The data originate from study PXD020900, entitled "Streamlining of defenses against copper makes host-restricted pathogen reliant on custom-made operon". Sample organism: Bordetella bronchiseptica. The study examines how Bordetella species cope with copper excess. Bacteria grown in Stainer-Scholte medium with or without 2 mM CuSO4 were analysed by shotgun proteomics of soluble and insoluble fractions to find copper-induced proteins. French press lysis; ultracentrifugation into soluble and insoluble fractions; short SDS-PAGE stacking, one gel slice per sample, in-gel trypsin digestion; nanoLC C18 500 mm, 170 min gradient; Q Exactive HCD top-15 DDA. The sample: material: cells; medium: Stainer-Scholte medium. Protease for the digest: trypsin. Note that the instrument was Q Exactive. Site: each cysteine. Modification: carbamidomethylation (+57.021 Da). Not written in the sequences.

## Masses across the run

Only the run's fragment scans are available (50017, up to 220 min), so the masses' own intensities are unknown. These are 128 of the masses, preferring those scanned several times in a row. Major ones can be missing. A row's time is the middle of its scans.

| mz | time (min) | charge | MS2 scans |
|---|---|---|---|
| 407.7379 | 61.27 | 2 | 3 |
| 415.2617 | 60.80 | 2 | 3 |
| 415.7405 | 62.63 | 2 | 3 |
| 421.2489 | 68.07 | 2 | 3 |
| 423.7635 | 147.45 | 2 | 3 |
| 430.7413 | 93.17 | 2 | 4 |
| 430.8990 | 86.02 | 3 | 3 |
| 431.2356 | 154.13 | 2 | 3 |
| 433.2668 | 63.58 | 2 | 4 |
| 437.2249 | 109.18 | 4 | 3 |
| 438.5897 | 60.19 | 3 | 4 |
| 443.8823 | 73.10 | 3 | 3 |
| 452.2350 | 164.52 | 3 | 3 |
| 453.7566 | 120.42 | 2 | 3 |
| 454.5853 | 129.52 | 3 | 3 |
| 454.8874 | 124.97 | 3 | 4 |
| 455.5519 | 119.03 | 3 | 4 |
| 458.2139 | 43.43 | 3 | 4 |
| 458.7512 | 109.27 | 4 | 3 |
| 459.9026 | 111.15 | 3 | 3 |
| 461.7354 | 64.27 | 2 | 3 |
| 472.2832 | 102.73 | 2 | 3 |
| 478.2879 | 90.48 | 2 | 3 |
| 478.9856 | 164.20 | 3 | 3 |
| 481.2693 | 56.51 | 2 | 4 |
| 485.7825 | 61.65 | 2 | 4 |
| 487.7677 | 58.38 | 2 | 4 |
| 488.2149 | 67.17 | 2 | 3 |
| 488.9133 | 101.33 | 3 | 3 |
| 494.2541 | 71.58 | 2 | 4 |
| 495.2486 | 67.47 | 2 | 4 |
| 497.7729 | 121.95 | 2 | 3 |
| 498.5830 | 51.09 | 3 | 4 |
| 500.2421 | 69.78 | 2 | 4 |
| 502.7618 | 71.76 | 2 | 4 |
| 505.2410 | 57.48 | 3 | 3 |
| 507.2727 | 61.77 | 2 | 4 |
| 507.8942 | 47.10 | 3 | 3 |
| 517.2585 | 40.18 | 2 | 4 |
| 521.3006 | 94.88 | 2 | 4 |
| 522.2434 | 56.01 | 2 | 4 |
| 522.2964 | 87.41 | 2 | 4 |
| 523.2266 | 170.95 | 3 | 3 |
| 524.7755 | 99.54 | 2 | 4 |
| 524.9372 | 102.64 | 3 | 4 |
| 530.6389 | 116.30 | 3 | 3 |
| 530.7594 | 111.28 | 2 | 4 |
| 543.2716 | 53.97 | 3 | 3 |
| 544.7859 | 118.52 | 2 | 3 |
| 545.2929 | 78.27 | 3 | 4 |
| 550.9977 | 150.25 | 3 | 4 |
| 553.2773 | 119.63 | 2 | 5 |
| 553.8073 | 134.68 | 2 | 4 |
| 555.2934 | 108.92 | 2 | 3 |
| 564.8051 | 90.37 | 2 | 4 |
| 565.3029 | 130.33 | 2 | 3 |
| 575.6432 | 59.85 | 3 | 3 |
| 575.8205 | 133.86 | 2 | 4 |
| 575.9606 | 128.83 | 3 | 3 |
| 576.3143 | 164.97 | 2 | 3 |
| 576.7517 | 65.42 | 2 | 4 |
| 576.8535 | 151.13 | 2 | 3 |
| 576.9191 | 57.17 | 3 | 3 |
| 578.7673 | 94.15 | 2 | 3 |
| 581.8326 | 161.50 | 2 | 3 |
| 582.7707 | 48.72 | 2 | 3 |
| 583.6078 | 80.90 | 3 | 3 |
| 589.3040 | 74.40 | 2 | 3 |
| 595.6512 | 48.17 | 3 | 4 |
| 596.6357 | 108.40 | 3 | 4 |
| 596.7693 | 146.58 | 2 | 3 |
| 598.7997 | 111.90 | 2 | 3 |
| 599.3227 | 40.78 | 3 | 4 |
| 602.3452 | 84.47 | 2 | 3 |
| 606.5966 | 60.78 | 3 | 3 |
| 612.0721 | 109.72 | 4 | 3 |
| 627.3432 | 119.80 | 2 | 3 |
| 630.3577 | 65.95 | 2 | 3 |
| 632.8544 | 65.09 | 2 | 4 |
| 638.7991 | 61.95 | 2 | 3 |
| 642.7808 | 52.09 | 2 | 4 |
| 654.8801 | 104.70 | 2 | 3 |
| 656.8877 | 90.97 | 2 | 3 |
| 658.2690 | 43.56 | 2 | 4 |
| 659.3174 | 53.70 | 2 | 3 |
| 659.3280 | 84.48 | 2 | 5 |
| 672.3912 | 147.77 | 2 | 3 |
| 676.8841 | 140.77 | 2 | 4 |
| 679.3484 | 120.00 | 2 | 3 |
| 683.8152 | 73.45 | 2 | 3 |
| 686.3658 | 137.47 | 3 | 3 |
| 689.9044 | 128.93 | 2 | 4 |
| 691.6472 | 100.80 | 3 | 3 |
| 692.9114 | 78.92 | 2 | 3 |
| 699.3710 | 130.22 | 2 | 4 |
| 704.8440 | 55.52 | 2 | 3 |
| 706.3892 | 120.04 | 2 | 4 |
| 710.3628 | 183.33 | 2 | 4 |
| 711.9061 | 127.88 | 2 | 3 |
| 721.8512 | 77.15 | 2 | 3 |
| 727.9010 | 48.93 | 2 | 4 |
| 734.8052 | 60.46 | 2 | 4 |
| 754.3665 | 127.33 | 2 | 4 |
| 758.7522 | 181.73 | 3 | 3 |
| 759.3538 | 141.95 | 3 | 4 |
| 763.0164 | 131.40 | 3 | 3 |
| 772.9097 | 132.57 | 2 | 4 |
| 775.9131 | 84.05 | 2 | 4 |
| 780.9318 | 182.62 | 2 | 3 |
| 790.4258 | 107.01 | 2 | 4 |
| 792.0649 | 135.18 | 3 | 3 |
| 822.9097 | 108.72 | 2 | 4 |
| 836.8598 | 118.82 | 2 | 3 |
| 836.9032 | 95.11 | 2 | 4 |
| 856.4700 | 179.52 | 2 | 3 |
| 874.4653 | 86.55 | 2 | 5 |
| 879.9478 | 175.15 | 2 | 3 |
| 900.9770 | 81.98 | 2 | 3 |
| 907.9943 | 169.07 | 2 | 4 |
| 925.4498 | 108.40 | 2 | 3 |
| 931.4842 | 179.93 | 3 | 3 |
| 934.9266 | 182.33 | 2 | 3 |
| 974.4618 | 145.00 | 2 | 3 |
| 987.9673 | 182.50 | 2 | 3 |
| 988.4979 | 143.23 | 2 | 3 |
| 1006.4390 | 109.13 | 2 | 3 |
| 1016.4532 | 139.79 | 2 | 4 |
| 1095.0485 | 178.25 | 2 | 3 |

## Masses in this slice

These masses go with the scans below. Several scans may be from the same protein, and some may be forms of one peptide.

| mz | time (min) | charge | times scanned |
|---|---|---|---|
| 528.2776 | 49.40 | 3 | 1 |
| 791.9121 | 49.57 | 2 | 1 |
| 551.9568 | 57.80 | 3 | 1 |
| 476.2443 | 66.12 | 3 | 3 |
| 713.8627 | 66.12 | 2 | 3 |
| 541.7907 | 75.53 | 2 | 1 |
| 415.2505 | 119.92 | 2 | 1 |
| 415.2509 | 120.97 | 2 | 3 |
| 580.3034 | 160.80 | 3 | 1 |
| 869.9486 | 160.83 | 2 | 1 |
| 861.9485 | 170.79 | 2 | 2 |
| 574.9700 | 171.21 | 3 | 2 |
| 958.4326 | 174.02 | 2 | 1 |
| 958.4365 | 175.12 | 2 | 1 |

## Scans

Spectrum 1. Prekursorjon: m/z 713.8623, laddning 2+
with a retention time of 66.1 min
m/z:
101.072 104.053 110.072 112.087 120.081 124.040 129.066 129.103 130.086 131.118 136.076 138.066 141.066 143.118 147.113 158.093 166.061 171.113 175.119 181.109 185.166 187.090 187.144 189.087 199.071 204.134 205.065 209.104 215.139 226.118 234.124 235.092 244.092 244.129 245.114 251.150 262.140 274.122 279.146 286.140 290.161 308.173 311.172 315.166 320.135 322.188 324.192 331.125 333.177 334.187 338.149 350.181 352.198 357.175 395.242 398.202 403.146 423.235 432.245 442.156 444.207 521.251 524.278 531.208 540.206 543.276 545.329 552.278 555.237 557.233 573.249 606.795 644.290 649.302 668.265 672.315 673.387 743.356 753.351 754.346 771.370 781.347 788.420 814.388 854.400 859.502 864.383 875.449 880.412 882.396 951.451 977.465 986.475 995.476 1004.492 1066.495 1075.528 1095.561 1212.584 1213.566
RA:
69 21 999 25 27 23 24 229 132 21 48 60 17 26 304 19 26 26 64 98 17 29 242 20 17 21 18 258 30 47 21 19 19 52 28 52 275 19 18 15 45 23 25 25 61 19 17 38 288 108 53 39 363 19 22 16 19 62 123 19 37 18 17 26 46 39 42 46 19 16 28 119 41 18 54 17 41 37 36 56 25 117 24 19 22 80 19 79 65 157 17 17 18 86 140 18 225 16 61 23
Peptide: TLHAESDQLVADK
Estimated confidence: 99%
Lower-ranked matches: none
Marked peaks: 147.113 y1 +K, 262.140 y2 +D, 333.177 y3 +A, 432.245 y4 +V, 545.329 y5 +L, 673.387 y6 +Q, 788.420 y7 +D, 875.449 y8 +S, 1004.492 y9 +E, 1075.528 y10 +A, 1212.584 y11 +H, 606.795 y11(2+), 215.139 b2 +TL, 352.198 b3 +H, 423.235 b4 +A, 552.278 b5 +E, 882.396 b8 +SDQ, 995.476 b9 +L, 129.103 y1-H2O, 130.086 y1-NH3, 244.129 y2-H2O, 245.114 y2-NH3, 315.166 y3-H2O, 986.475 y9-H2O, 334.187 b3-H2O, 864.383 b8-H2O, 977.465 b9-H2O, 187.144 a2, 395.242 a4, 854.400 a8, 143.118 internal VA-CO, 171.113 internal VA, 181.109 internal HA-CO, 209.104 internal HA, 244.092 internal DQ, 251.150 internal LH, 286.140 internal VAD, 320.135 internal HAE-H2O, 322.188 internal LHA, 331.125 internal SDQ, 338.149 internal HAE, 357.175 internal DQL, 403.146 internal AESD, 444.207 internal SDQL, 101.072 Imm-Q, 110.072 Imm-H

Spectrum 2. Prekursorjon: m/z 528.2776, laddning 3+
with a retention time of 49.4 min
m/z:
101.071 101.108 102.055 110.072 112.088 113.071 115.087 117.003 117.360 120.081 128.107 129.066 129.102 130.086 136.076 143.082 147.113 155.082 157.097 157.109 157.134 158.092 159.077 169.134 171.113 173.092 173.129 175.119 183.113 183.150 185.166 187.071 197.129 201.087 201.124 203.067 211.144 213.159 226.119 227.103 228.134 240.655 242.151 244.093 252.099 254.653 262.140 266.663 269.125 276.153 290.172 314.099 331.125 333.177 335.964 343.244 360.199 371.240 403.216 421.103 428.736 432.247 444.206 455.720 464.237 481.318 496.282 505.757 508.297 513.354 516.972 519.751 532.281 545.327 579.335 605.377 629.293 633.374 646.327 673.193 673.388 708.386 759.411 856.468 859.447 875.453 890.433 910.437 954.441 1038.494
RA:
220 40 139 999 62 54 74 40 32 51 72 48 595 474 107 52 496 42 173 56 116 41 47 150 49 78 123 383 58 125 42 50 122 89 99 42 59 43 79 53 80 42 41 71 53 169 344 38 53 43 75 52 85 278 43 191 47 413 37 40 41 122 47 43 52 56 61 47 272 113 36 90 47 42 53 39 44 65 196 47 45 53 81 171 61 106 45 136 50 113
Relative to scan 1, this peptide measures about 156.10 Da heavier. The peaks in common include scan 1's y1, y2, y3, y4, y5, y6 and y8. Moved by the same mass: that scan's b2 to 371.240 (b3 here), b3 to 508.297 (b4 here), b4 to 579.335 (b5 here), b5 to 708.386 (b6 here), b8 to 1038.494 (b9 here).
Peptide: RTLHAESDQLVADK
Estimated confidence: 99%
Lower-ranked matches: none
Marked peaks: 147.113 y1 +K, 262.140 y2 +D, 333.177 y3 +A, 432.247 y4 +V, 545.327 y5 +L, 673.388 y6 +Q, 875.453 y8 +SD, 371.240 b3 +RTL, 508.297 b4 +H, 254.653 b4(2+), 579.335 b5 +A, 290.172 b5(2+), 708.386 b6 +E, 910.437 b8 +SD, 455.720 b8(2+), 1038.494 b9 +Q, 519.751 b9(2+), 129.102 y1-H2O, 130.086 y1-NH3, 343.244 a3, 159.077 internal AD-CO, 171.113 internal VA, 173.092 internal AE-CO, 185.166 internal LV-CO, 187.071 internal AD, 201.087 internal AE, 203.067 internal SD, 213.159 internal LV, 242.151 internal QL, 244.093 internal DQ, 331.125 internal SDQ, 444.206 internal SDQL, 101.071 Imm-Q, 101.108 Imm-K, 102.055 Imm-E, 110.072 Imm-H, 112.088 Imm-R-NH3

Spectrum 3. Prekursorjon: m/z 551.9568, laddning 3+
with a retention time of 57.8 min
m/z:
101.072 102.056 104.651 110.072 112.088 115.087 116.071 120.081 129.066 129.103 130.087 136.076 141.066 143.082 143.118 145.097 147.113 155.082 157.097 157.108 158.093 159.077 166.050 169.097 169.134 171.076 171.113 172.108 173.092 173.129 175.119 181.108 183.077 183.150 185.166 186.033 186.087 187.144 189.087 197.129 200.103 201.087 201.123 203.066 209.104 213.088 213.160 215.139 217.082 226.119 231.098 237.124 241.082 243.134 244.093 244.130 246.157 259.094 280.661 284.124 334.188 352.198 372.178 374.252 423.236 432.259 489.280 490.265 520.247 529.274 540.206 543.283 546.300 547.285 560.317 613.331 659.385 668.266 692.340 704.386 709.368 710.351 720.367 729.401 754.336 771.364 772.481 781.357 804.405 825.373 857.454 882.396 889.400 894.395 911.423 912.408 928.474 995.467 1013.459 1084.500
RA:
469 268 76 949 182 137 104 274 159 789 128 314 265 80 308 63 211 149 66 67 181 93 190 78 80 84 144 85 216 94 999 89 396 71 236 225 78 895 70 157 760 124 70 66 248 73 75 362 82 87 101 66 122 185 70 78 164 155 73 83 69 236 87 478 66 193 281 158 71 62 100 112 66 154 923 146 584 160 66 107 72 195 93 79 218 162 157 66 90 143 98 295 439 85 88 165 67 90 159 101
Relative to scan 1, the neutral mass is about 227.14 Da heavier. The peaks in common include that scan's b2, b3, b4 and b8. Moved by the same mass, divided by the ion's charge: that scan's y1 to 374.252 (y3 here), y2 to 489.280 (y4 here), y3 to 560.317 (y5 here), y4 to 659.385 (y6 here), y11(2+) to 720.367 (y13(2+) here).
Peptide: TLHAESDQLVADKAR
Estimated confidence: 99%
Lower-ranked matches: none
Marked peaks: 175.119 y1 +R, 246.157 y2 +A, 374.252 y3 +K, 489.280 y4 +D, 560.317 y5 +A, 280.661 y5(2+), 659.385 y6 +V, 720.367 y13(2+), 215.139 b2 +TL, 352.198 b3 +H, 423.236 b4 +A, 754.336 b7 +ESD, 882.396 b8 +Q, 157.108 y1-H2O, 158.093 y1-NH3, 197.129 b2-H2O, 334.188 b3-H2O, 187.144 a2, 101.072 Imm-Q, 102.056 Imm-E, 110.072 Imm-H, 112.088 Imm-R-NH3
Probably co-isolated: AQIEEATSDYDREK (3+, m/z 552.26): 147.113 y1, 200.103 b2, 432.259 y3, 547.285 y4, 710.351 y5, 825.373 y6, 912.408 y7, 1013.459 y8, 1084.500 y9

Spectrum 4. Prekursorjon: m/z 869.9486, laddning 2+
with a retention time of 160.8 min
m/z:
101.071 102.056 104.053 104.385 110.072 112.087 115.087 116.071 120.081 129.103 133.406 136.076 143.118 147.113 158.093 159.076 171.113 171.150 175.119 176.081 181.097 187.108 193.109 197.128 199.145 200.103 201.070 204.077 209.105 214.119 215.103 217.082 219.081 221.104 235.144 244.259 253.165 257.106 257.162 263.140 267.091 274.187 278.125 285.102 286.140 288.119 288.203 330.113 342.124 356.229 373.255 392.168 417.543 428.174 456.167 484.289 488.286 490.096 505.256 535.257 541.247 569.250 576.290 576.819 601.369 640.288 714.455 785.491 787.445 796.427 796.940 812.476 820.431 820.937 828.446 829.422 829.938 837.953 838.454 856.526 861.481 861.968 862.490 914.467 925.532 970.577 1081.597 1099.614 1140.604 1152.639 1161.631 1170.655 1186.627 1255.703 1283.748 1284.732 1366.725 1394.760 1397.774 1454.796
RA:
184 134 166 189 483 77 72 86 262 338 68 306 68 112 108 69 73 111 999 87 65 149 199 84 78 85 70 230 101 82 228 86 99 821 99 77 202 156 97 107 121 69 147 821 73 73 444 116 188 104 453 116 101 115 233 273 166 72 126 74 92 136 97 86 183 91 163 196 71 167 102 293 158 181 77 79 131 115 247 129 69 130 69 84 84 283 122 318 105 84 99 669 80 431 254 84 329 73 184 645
Peptide: M(ox)HGNLAENAALLAELR
Estimated confidence: 99%
Lower-ranked matches: none
Marked peaks: 175.119 y1 +R, 288.203 y2 +L, 488.286 y4 +AE, 601.369 y5 +L, 714.455 y6 +L, 785.491 y7 +A, 856.526 y8 +A, 970.577 y9 +N, 1099.614 y10 +E, 1170.655 y11 +A, 1283.748 y12 +L, 1397.774 y13 +N, 1454.796 y14 +G, 796.427 y15(2+) +H, 285.102 b2 +M(ox)H, 342.124 b3 +G, 456.167 b4 +N, 569.250 b5 +L, 640.288 b6 +A, 158.093 y1-NH3, 1081.597 y10-H2O, 1152.639 y11-H2O, 576.819 y11-H2O(2+), 221.104 b2-CH4SO, 267.091 b2-H2O, 278.125 b3-CH4SO, 392.168 b4-CH4SO, 505.256 b5-CH4SO, 576.290 b6-CH4SO, 257.106 a2, 428.174 a4, 837.953 parent-CH4SO(2+), 102.056 Imm-E, 104.053 Imm-M, 110.072 Imm-H, 112.087 Imm-R-NH3

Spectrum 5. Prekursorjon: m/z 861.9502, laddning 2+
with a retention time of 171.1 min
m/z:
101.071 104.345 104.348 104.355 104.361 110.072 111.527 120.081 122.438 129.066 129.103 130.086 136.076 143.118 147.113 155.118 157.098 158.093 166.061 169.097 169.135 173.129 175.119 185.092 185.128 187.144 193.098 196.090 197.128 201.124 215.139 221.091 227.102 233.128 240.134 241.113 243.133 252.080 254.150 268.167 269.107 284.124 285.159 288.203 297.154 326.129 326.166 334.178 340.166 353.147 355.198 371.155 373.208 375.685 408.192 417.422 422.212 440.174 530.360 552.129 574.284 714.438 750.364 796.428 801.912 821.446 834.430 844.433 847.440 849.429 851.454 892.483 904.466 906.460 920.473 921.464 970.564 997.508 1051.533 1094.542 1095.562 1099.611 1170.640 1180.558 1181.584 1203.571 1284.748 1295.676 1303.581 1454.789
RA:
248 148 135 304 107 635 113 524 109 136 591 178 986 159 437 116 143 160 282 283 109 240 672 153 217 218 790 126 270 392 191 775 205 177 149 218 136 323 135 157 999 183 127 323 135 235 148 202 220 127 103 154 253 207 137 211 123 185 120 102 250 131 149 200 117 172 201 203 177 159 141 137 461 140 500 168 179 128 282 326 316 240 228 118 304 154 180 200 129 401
Relative to scan 4, this peptide measures about 16.00 Da lighter. The peaks in common include that scan's y1, y2, y6, y9, y10, y11, y14 and y15(2+). Shifted by that mass: scan 4's b2 to 269.107, b3 to 326.129, b4 to 440.174.
Peptide: MHGNLAENAALLAELR
Estimated confidence: 99%
Lower-ranked matches: none
Marked peaks: 175.119 y1 +R, 288.203 y2 +L, 714.438 y6, 970.564 y9 +NAA, 1099.611 y10 +E, 1170.640 y11 +A, 1454.789 y14 +GNL, 796.428 y15(2+) +H, 269.107 b2 +MH, 326.129 b3 +G, 440.174 b4 +N, 158.093 y1-NH3, 241.113 a2, 422.212 internal HGNL, 110.072 Imm-H
Probably co-isolated: DRGHNVAVAPADSLEFGSAQLICR (3+, m/z 861.76): 750.364 b7, 847.440 y7, 849.429 b8, 904.466 y8, 920.473 b9, 1051.533 y9

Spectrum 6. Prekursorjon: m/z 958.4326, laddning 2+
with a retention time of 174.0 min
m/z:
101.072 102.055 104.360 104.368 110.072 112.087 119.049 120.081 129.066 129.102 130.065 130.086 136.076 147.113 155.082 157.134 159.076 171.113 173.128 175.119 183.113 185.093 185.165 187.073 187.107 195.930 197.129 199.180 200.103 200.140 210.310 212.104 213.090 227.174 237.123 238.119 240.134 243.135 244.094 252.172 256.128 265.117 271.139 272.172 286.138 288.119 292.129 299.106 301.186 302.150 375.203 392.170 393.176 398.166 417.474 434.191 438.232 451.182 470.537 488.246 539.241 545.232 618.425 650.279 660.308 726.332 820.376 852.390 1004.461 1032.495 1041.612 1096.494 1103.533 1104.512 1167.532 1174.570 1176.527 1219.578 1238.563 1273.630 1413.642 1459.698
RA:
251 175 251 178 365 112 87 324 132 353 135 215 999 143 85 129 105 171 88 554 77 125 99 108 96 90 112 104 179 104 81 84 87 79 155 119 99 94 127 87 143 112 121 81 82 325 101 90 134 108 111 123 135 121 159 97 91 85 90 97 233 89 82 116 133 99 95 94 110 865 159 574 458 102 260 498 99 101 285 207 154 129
Peptide: GAYTGEVAAPM(ox)LAEFGCR
Estimated confidence: 99%
Lower-ranked matches: none
Marked peaks: 175.119 y1 +R, 392.170 y3 +GC, 539.241 y4 +F, 852.390 y7 +LAE, 1096.494 y9 +PM(ox), 1167.532 y10 +A, 1238.563 y11 +A, 129.066 b2 +GA, 292.129 b3 +Y, 393.176 b4 +T, 820.376 b9, 650.279 y5-H2O, 1032.495 y9-CH4SO, 1103.533 y10-CH4SO, 1174.570 y11-CH4SO, 1273.630 y12-CH4SO, 1459.698 y14-CH4SO, 660.308 b7-H2O, 101.072 a2, 240.134 internal AAP, 286.138 internal GEV, 288.119 internal TGE, 451.182 internal YTGE, 102.055 Imm-E, 112.087 Imm-R-NH3, 120.081 Imm-F, 136.076 Imm-Y

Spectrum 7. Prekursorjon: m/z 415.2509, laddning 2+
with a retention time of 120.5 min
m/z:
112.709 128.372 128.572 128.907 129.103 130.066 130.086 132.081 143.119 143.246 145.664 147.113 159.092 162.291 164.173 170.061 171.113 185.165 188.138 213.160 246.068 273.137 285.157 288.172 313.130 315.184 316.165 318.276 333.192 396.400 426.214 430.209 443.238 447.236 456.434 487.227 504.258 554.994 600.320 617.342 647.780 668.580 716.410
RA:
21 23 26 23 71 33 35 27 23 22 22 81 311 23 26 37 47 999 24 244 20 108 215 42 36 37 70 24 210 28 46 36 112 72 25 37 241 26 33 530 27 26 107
Peptide: LVLGNWK
Estimated confidence: 99%
Lower-ranked matches: none
Marked peaks: 147.113 y1 +K, 333.192 y2 +W, 447.236 y3 +N, 504.258 y4 +G, 617.342 y5 +L, 716.410 y6 +V, 213.160 b2 +LV, 129.103 y1-H2O, 130.086 y1-NH3, 315.184 y2-H2O, 316.165 y2-NH3, 430.209 y3-NH3, 487.227 y4-NH3, 600.320 y5-NH3, 185.165 a2, 143.119 internal LG-CO, 171.113 internal LG, 285.157 internal LGN, 159.092 Imm-W

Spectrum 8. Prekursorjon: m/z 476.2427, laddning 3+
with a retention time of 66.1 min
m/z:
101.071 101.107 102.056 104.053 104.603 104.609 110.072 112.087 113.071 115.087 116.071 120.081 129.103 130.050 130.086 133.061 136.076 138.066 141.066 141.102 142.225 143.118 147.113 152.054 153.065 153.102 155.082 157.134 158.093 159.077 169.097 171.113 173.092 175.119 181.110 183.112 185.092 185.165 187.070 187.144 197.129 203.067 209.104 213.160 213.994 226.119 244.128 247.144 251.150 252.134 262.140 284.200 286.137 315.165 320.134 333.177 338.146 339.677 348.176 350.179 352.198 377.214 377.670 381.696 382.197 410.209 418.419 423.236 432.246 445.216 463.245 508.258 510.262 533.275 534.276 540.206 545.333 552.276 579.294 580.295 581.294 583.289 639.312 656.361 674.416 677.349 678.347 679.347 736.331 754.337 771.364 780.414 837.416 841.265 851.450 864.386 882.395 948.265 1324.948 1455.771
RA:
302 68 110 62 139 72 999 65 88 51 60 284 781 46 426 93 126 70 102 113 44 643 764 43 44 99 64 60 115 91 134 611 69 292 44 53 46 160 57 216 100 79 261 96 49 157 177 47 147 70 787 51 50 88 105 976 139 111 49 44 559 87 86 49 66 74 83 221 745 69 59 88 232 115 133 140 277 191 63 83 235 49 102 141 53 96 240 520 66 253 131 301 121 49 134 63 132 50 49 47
The same neutral mass as scan 1, in a different charge state and at about the same time. The peaks in common include scan 1's b4, b5, b8, y1, y2, y3, y4 and y5.
Peptide: TLHAESDQLVADK
Estimated confidence: 99%
Lower-ranked matches: none
Marked peaks: 147.113 y1 +K, 262.140 y2 +D, 333.177 y3 +A, 432.246 y4 +V, 545.333 y5 +L, 352.198 b3 +TLH, 423.236 b4 +A, 552.276 b5 +E, 639.312 b6 +S, 754.337 b7 +D, 377.670 b7(2+), 882.395 b8 +Q, 583.289 b11(2+) +LVA, 129.103 y1-H2O, 130.086 y1-NH3, 244.128 y2-H2O, 315.165 y3-H2O, 656.361 y6-NH3, 197.129 b2-H2O, 736.331 b7-H2O, 864.386 b8-H2O, 187.144 a2, 143.118 internal VA-CO, 159.077 internal AD-CO, 171.113 internal VA, 181.110 internal HA-CO, 185.165 internal LV-CO, 187.070 internal AD, 203.067 internal SD, 209.104 internal HA, 213.160 internal LV, 251.150 internal LH, 320.134 internal HAE-H2O, 338.146 internal HAE, 101.071 Imm-Q, 101.107 Imm-K, 102.056 Imm-E, 110.072 Imm-H

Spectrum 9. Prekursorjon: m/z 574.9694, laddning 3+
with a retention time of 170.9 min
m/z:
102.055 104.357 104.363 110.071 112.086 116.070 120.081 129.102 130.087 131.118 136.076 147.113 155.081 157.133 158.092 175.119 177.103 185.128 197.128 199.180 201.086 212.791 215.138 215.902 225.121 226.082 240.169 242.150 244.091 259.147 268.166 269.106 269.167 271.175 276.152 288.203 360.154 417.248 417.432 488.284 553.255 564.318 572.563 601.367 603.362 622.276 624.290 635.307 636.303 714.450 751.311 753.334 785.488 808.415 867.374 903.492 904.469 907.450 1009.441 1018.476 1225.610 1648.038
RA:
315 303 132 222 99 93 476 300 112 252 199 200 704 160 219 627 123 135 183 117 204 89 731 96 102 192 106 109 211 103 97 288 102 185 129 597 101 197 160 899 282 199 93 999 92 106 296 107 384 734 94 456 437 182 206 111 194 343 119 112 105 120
The same neutral mass as scan 5, at another charge and at about the same time. Shared peaks include scan 5's b2, y1, y2 and y6.
Peptide: MHGNLAENAALLAELR
Estimated confidence: 99%
Lower-ranked matches: none
Marked peaks: 175.119 y1 +R, 288.203 y2 +L, 417.248 y3 +E, 488.284 y4 +A, 601.367 y5 +L, 714.450 y6 +L, 785.488 y7 +A, 269.106 b2 +MH, 553.255 b5 +GNL, 624.290 b6 +A, 753.334 b7 +E, 867.374 b8 +N, 1009.441 b10 +AA, 158.092 y1-NH3, 271.175 y2-NH3, 157.133 internal LA-CO, 185.128 internal LA, 201.086 internal AE, 226.082 internal EN-H2O, 244.091 internal EN, 102.055 Imm-E, 110.071 Imm-H, 112.086 Imm-R-NH3

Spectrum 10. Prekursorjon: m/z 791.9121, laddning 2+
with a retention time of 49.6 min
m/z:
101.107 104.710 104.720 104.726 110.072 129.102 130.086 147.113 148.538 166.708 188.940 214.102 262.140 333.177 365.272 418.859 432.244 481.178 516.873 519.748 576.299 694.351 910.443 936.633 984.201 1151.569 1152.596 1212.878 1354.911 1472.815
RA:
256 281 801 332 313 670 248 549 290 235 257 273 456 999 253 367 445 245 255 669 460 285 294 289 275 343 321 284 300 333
The same neutral mass as scan 2, at another charge and at about the same time. The peaks in common include scan 2's b8, b9(2+), y1, y2, y3 and y4.
Peptide: RTLHAESDQLVADK
Estimated confidence: 90%
Lower-ranked matches: none
Marked peaks: 147.113 y1 +K, 262.140 y2 +D, 333.177 y3 +A, 432.244 y4 +V, 910.443 b8, 519.748 b9(2+) +Q, 1151.569 b10 +L, 576.299 b10(2+), 129.102 y1-H2O, 130.086 y1-NH3, 101.107 Imm-K, 110.072 Imm-H

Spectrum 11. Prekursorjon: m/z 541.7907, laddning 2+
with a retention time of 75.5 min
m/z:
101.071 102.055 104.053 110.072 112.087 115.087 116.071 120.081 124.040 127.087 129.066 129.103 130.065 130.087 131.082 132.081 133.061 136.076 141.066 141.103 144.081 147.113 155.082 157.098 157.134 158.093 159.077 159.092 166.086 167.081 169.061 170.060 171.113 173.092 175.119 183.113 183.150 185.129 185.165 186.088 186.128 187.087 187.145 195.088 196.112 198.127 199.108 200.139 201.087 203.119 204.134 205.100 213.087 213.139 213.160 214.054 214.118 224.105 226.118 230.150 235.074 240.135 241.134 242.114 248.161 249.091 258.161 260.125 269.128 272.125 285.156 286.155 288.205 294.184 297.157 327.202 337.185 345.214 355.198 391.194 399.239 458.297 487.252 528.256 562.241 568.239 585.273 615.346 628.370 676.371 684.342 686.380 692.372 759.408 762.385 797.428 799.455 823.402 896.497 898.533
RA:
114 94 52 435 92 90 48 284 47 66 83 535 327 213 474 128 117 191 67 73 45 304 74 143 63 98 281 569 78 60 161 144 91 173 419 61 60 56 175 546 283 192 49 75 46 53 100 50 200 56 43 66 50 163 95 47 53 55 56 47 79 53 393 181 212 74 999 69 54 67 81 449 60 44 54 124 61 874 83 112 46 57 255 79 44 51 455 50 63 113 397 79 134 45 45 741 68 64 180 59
Peptide: WVLVGHSER
Estimated confidence: 99%
Lower-ranked matches: none
Marked peaks: 175.119 y1 +R, 391.194 y3 +SE, 528.256 y4 +H, 585.273 y5 +G, 684.342 y6 +V, 797.428 y7 +L, 896.497 y8 +V, 286.155 b2 +WV, 399.239 b3 +L, 158.093 y1-NH3, 258.161 a2, 102.055 Imm-E, 110.072 Imm-H, 112.087 Imm-R-NH3, 159.092 Imm-W
Probably co-isolated: SATM(ox)SMIPTK (2+, m/z 541.76): 147.113 y1, 159.077 b2, 248.161 y2, 260.125 b3, 345.214 y3, 458.297 y4, 676.371 y6, 823.402 y7

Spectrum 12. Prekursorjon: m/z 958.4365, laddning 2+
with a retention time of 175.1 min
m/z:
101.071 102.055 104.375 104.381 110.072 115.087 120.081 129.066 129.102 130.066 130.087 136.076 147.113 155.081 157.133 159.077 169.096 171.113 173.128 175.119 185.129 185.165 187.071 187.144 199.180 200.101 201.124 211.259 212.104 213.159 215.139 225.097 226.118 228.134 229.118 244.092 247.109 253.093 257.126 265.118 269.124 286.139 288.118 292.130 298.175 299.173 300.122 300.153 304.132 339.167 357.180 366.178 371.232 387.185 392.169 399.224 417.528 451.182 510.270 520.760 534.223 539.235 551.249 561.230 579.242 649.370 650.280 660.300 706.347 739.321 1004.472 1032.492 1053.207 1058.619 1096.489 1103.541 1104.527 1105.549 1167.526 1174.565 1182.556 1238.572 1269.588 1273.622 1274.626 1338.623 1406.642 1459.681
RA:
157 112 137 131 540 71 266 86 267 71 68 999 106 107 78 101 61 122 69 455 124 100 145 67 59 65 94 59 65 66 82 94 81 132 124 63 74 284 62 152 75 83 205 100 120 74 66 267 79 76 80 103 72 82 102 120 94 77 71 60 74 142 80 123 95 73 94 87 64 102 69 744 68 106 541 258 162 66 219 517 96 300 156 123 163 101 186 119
Same precursor as scan 6. Recurring here: that scan's b2, b3, y1, y3, y4, y9, y10 and y11.
Peptide: GAYTGEVAAPM(ox)LAEFGCR
Estimated confidence: 99%
Lower-ranked matches: none
Marked peaks: 175.119 y1 +R, 392.169 y3 +GC, 539.235 y4 +F, 739.321 y6 +AE, 1096.489 y9 +PM(ox)L, 1167.526 y10 +A, 1238.572 y11 +A, 129.066 b2 +GA, 292.130 b3 +Y, 579.242 b6 +TGE, 650.280 y5-H2O, 1032.492 y9-CH4SO, 1174.565 y11-CH4SO, 561.230 b6-H2O, 660.300 b7-H2O, 101.071 a2, 551.249 a6, 286.139 internal GEV, 288.118 internal TGE, 357.180 internal GEVA, 387.185 internal TGEV, 451.182 internal YTGE, 102.055 Imm-E, 120.081 Imm-F, 136.076 Imm-Y

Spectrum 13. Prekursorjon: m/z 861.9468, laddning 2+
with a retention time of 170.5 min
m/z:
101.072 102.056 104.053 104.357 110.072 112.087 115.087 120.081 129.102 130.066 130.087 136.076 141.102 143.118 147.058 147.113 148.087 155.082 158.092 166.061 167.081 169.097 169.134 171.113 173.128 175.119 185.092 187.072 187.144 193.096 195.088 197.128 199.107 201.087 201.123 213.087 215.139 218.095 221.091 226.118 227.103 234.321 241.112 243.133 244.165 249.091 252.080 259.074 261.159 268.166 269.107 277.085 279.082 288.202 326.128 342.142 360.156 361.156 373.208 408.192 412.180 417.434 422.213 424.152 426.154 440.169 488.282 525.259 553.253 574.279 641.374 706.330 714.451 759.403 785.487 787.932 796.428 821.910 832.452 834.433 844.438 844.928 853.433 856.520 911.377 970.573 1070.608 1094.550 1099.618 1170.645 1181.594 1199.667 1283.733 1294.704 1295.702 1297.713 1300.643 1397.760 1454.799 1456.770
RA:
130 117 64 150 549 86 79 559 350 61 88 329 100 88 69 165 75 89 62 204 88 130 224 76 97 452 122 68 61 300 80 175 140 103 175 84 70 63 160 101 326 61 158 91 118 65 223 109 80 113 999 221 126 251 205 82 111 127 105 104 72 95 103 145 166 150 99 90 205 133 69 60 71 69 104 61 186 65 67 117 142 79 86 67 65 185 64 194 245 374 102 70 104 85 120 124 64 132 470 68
The same precursor as scan 5. Shared peaks include that scan's y1, y2, y6, y9, y10, y11, y14 and y15(2+).
Peptide: MHGNLAENAALLAELR
Estimated confidence: 99%
Lower-ranked matches: none
Marked peaks: 175.119 y1 +R, 288.202 y2 +L, 488.282 y4 +AE, 714.451 y6 +LL, 785.487 y7 +A, 856.520 y8 +A, 970.573 y9 +N, 1099.618 y10 +E, 1170.645 y11 +A, 1283.733 y12 +L, 1397.760 y13 +N, 1454.799 y14 +G, 796.428 y15(2+) +H, 269.107 b2 +MH, 326.128 b3 +G, 440.169 b4 +N, 553.253 b5 +L, 158.092 y1-NH3, 241.112 a2, 525.259 a5, 853.433 parent-NH3(2+), 422.213 internal HGNL, 102.056 Imm-E, 104.053 Imm-M, 110.072 Imm-H, 112.087 Imm-R-NH3

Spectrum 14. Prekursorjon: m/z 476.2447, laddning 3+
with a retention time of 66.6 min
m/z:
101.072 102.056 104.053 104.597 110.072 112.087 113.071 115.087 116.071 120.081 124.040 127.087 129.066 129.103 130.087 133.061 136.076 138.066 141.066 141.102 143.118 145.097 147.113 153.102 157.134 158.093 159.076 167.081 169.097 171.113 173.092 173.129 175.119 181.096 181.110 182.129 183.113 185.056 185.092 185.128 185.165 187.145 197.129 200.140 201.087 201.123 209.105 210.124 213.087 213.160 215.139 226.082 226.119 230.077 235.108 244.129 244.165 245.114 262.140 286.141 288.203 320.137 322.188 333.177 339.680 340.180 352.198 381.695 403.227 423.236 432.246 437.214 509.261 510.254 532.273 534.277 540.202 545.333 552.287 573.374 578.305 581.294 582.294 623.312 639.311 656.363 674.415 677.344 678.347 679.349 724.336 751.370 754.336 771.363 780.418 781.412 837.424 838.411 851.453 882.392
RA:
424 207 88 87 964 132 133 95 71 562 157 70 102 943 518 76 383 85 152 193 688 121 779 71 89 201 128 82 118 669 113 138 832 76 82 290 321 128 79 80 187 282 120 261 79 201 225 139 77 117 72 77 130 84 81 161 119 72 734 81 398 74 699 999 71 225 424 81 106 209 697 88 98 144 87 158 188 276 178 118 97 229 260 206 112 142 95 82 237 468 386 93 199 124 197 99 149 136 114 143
Same neutral mass as scan 1, in a different charge state. Shared peaks include scan 1's b3, b4, b8, y1, y2, y3, y4 and y5.
Peptide: TLHAESDQLVADK
Estimated confidence: 99%
Lower-ranked matches: none
Marked peaks: 147.113 y1 +K, 262.140 y2 +D, 333.177 y3 +A, 432.246 y4 +V, 545.333 y5 +L, 215.139 b2 +TL, 352.198 b3 +H, 423.236 b4 +A, 639.311 b6 +ES, 754.336 b7 +D, 882.392 b8 +Q, 129.103 y1-H2O, 130.087 y1-NH3, 244.129 y2-H2O, 245.114 y2-NH3, 656.363 y6-NH3, 197.129 b2-H2O, 187.145 a2, 286.141 internal VAD, 322.188 internal LHA, 101.072 Imm-Q, 102.056 Imm-E, 110.072 Imm-H

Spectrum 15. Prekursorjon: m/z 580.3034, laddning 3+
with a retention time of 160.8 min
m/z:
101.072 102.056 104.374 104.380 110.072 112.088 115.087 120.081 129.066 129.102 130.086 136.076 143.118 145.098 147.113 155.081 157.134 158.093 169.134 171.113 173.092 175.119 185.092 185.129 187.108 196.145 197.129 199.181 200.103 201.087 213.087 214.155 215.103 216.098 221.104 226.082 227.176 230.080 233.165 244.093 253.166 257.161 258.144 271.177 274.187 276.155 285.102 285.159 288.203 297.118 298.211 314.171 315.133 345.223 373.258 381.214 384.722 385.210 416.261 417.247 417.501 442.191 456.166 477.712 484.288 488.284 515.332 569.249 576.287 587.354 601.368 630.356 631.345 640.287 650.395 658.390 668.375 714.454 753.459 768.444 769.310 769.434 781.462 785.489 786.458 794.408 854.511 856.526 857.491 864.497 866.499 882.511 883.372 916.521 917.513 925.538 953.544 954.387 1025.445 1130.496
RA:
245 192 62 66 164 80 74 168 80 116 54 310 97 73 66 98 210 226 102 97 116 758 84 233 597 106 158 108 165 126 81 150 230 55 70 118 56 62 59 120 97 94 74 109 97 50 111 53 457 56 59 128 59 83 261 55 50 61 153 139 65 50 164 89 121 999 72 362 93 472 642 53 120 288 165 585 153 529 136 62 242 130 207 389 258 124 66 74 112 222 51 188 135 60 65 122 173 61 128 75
Same neutral mass as scan 4, at another charge and at about the same time. Shared peaks include that scan's b6, y1, y2, y4, y5, y6, y7 and y8.
Peptide: M(ox)HGNLAENAALLAELR
Estimated confidence: 99%
Lower-ranked matches: none
Marked peaks: 175.119 y1 +R, 288.203 y2 +L, 417.247 y3 +E, 488.284 y4 +A, 601.368 y5 +L, 714.454 y6 +L, 785.489 y7 +A, 856.526 y8 +A, 285.102 b2 +M(ox)H, 456.166 b4 +GN, 569.249 b5 +L, 640.287 b6 +A, 883.372 b8 +EN, 442.191 b8(2+), 477.712 b9(2+) +A, 1025.445 b10 +A, 158.093 y1-NH3, 271.177 y2-NH3, 953.544 y9-NH3, 221.104 b2-CH4SO, 576.287 b6-CH4SO, 285.159 internal GNL, 297.118 internal AEN-H2O, 298.211 internal ALL, 314.171 internal LAE, 315.133 internal AEN, 102.056 Imm-E, 110.072 Imm-H, 112.088 Imm-R-NH3
Probably co-isolated: DVIRPSLTAQAVDVVR (3+, m/z 580.33): 215.103 b2, 274.187 y2, 373.258 y3, 484.288 b4, 587.354 y5, 658.390 y6, 668.375 b6, 781.462 b7, 882.511 b8

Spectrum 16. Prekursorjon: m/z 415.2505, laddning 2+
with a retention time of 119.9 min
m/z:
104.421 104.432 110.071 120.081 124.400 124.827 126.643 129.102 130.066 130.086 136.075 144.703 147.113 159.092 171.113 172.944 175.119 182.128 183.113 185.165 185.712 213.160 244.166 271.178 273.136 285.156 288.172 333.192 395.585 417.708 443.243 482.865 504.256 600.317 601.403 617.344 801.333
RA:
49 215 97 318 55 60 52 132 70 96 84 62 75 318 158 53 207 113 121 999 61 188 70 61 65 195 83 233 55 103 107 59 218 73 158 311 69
Same precursor as scan 7. Recurring here: that scan's b2, y1, y2, y4 and y5.
Peptide: LVLGNWK
Estimated confidence: 90%
Lower-ranked matches: none
Marked peaks: 147.113 y1 +K, 333.192 y2 +W, 504.256 y4 +GN, 617.344 y5 +L, 213.160 b2 +LV, 129.102 y1-H2O, 130.086 y1-NH3, 600.317 y5-NH3, 185.165 a2, 171.113 internal LG, 285.156 internal LGN, 159.092 Imm-W

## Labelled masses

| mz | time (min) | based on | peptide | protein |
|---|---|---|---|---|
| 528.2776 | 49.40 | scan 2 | RTLHAESDQLVADK | tpiA |
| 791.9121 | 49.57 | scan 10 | RTLHAESDQLVADK | tpiA |
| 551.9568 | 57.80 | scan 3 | TLHAESDQLVADKAR | tpiA |
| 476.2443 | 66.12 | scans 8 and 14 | TLHAESDQLVADK | tpiA |
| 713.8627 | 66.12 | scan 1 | TLHAESDQLVADK | tpiA |
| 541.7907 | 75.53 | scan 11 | WVLVGHSER | tpiA |
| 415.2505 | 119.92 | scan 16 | LVLGNWK | tpiA |
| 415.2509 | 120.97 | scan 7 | LVLGNWK | tpiA |
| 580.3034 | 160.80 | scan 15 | M(ox)HGNLAENAALLAELR | tpiA |
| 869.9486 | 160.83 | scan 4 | M(ox)HGNLAENAALLAELR | tpiA |
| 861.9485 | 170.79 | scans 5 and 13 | MHGNLAENAALLAELR | tpiA |
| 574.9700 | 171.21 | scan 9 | MHGNLAENAALLAELR | tpiA |
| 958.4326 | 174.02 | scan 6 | GAYTGEVAAPM(ox)LAEFGCR | tpiA |
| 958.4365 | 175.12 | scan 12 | GAYTGEVAAPM(ox)LAEFGCR | tpiA |

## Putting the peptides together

- Scans 1, 2, 3, 4, 5, 6, 7, 8, 9, 10, 11, 12, 13, 14, 15 and 16: 7 peptides of Triosephosphate isomerase (tpiA, Q7WCQ5). These scans cover residues 10-32 and 76-118 of its 248 residues.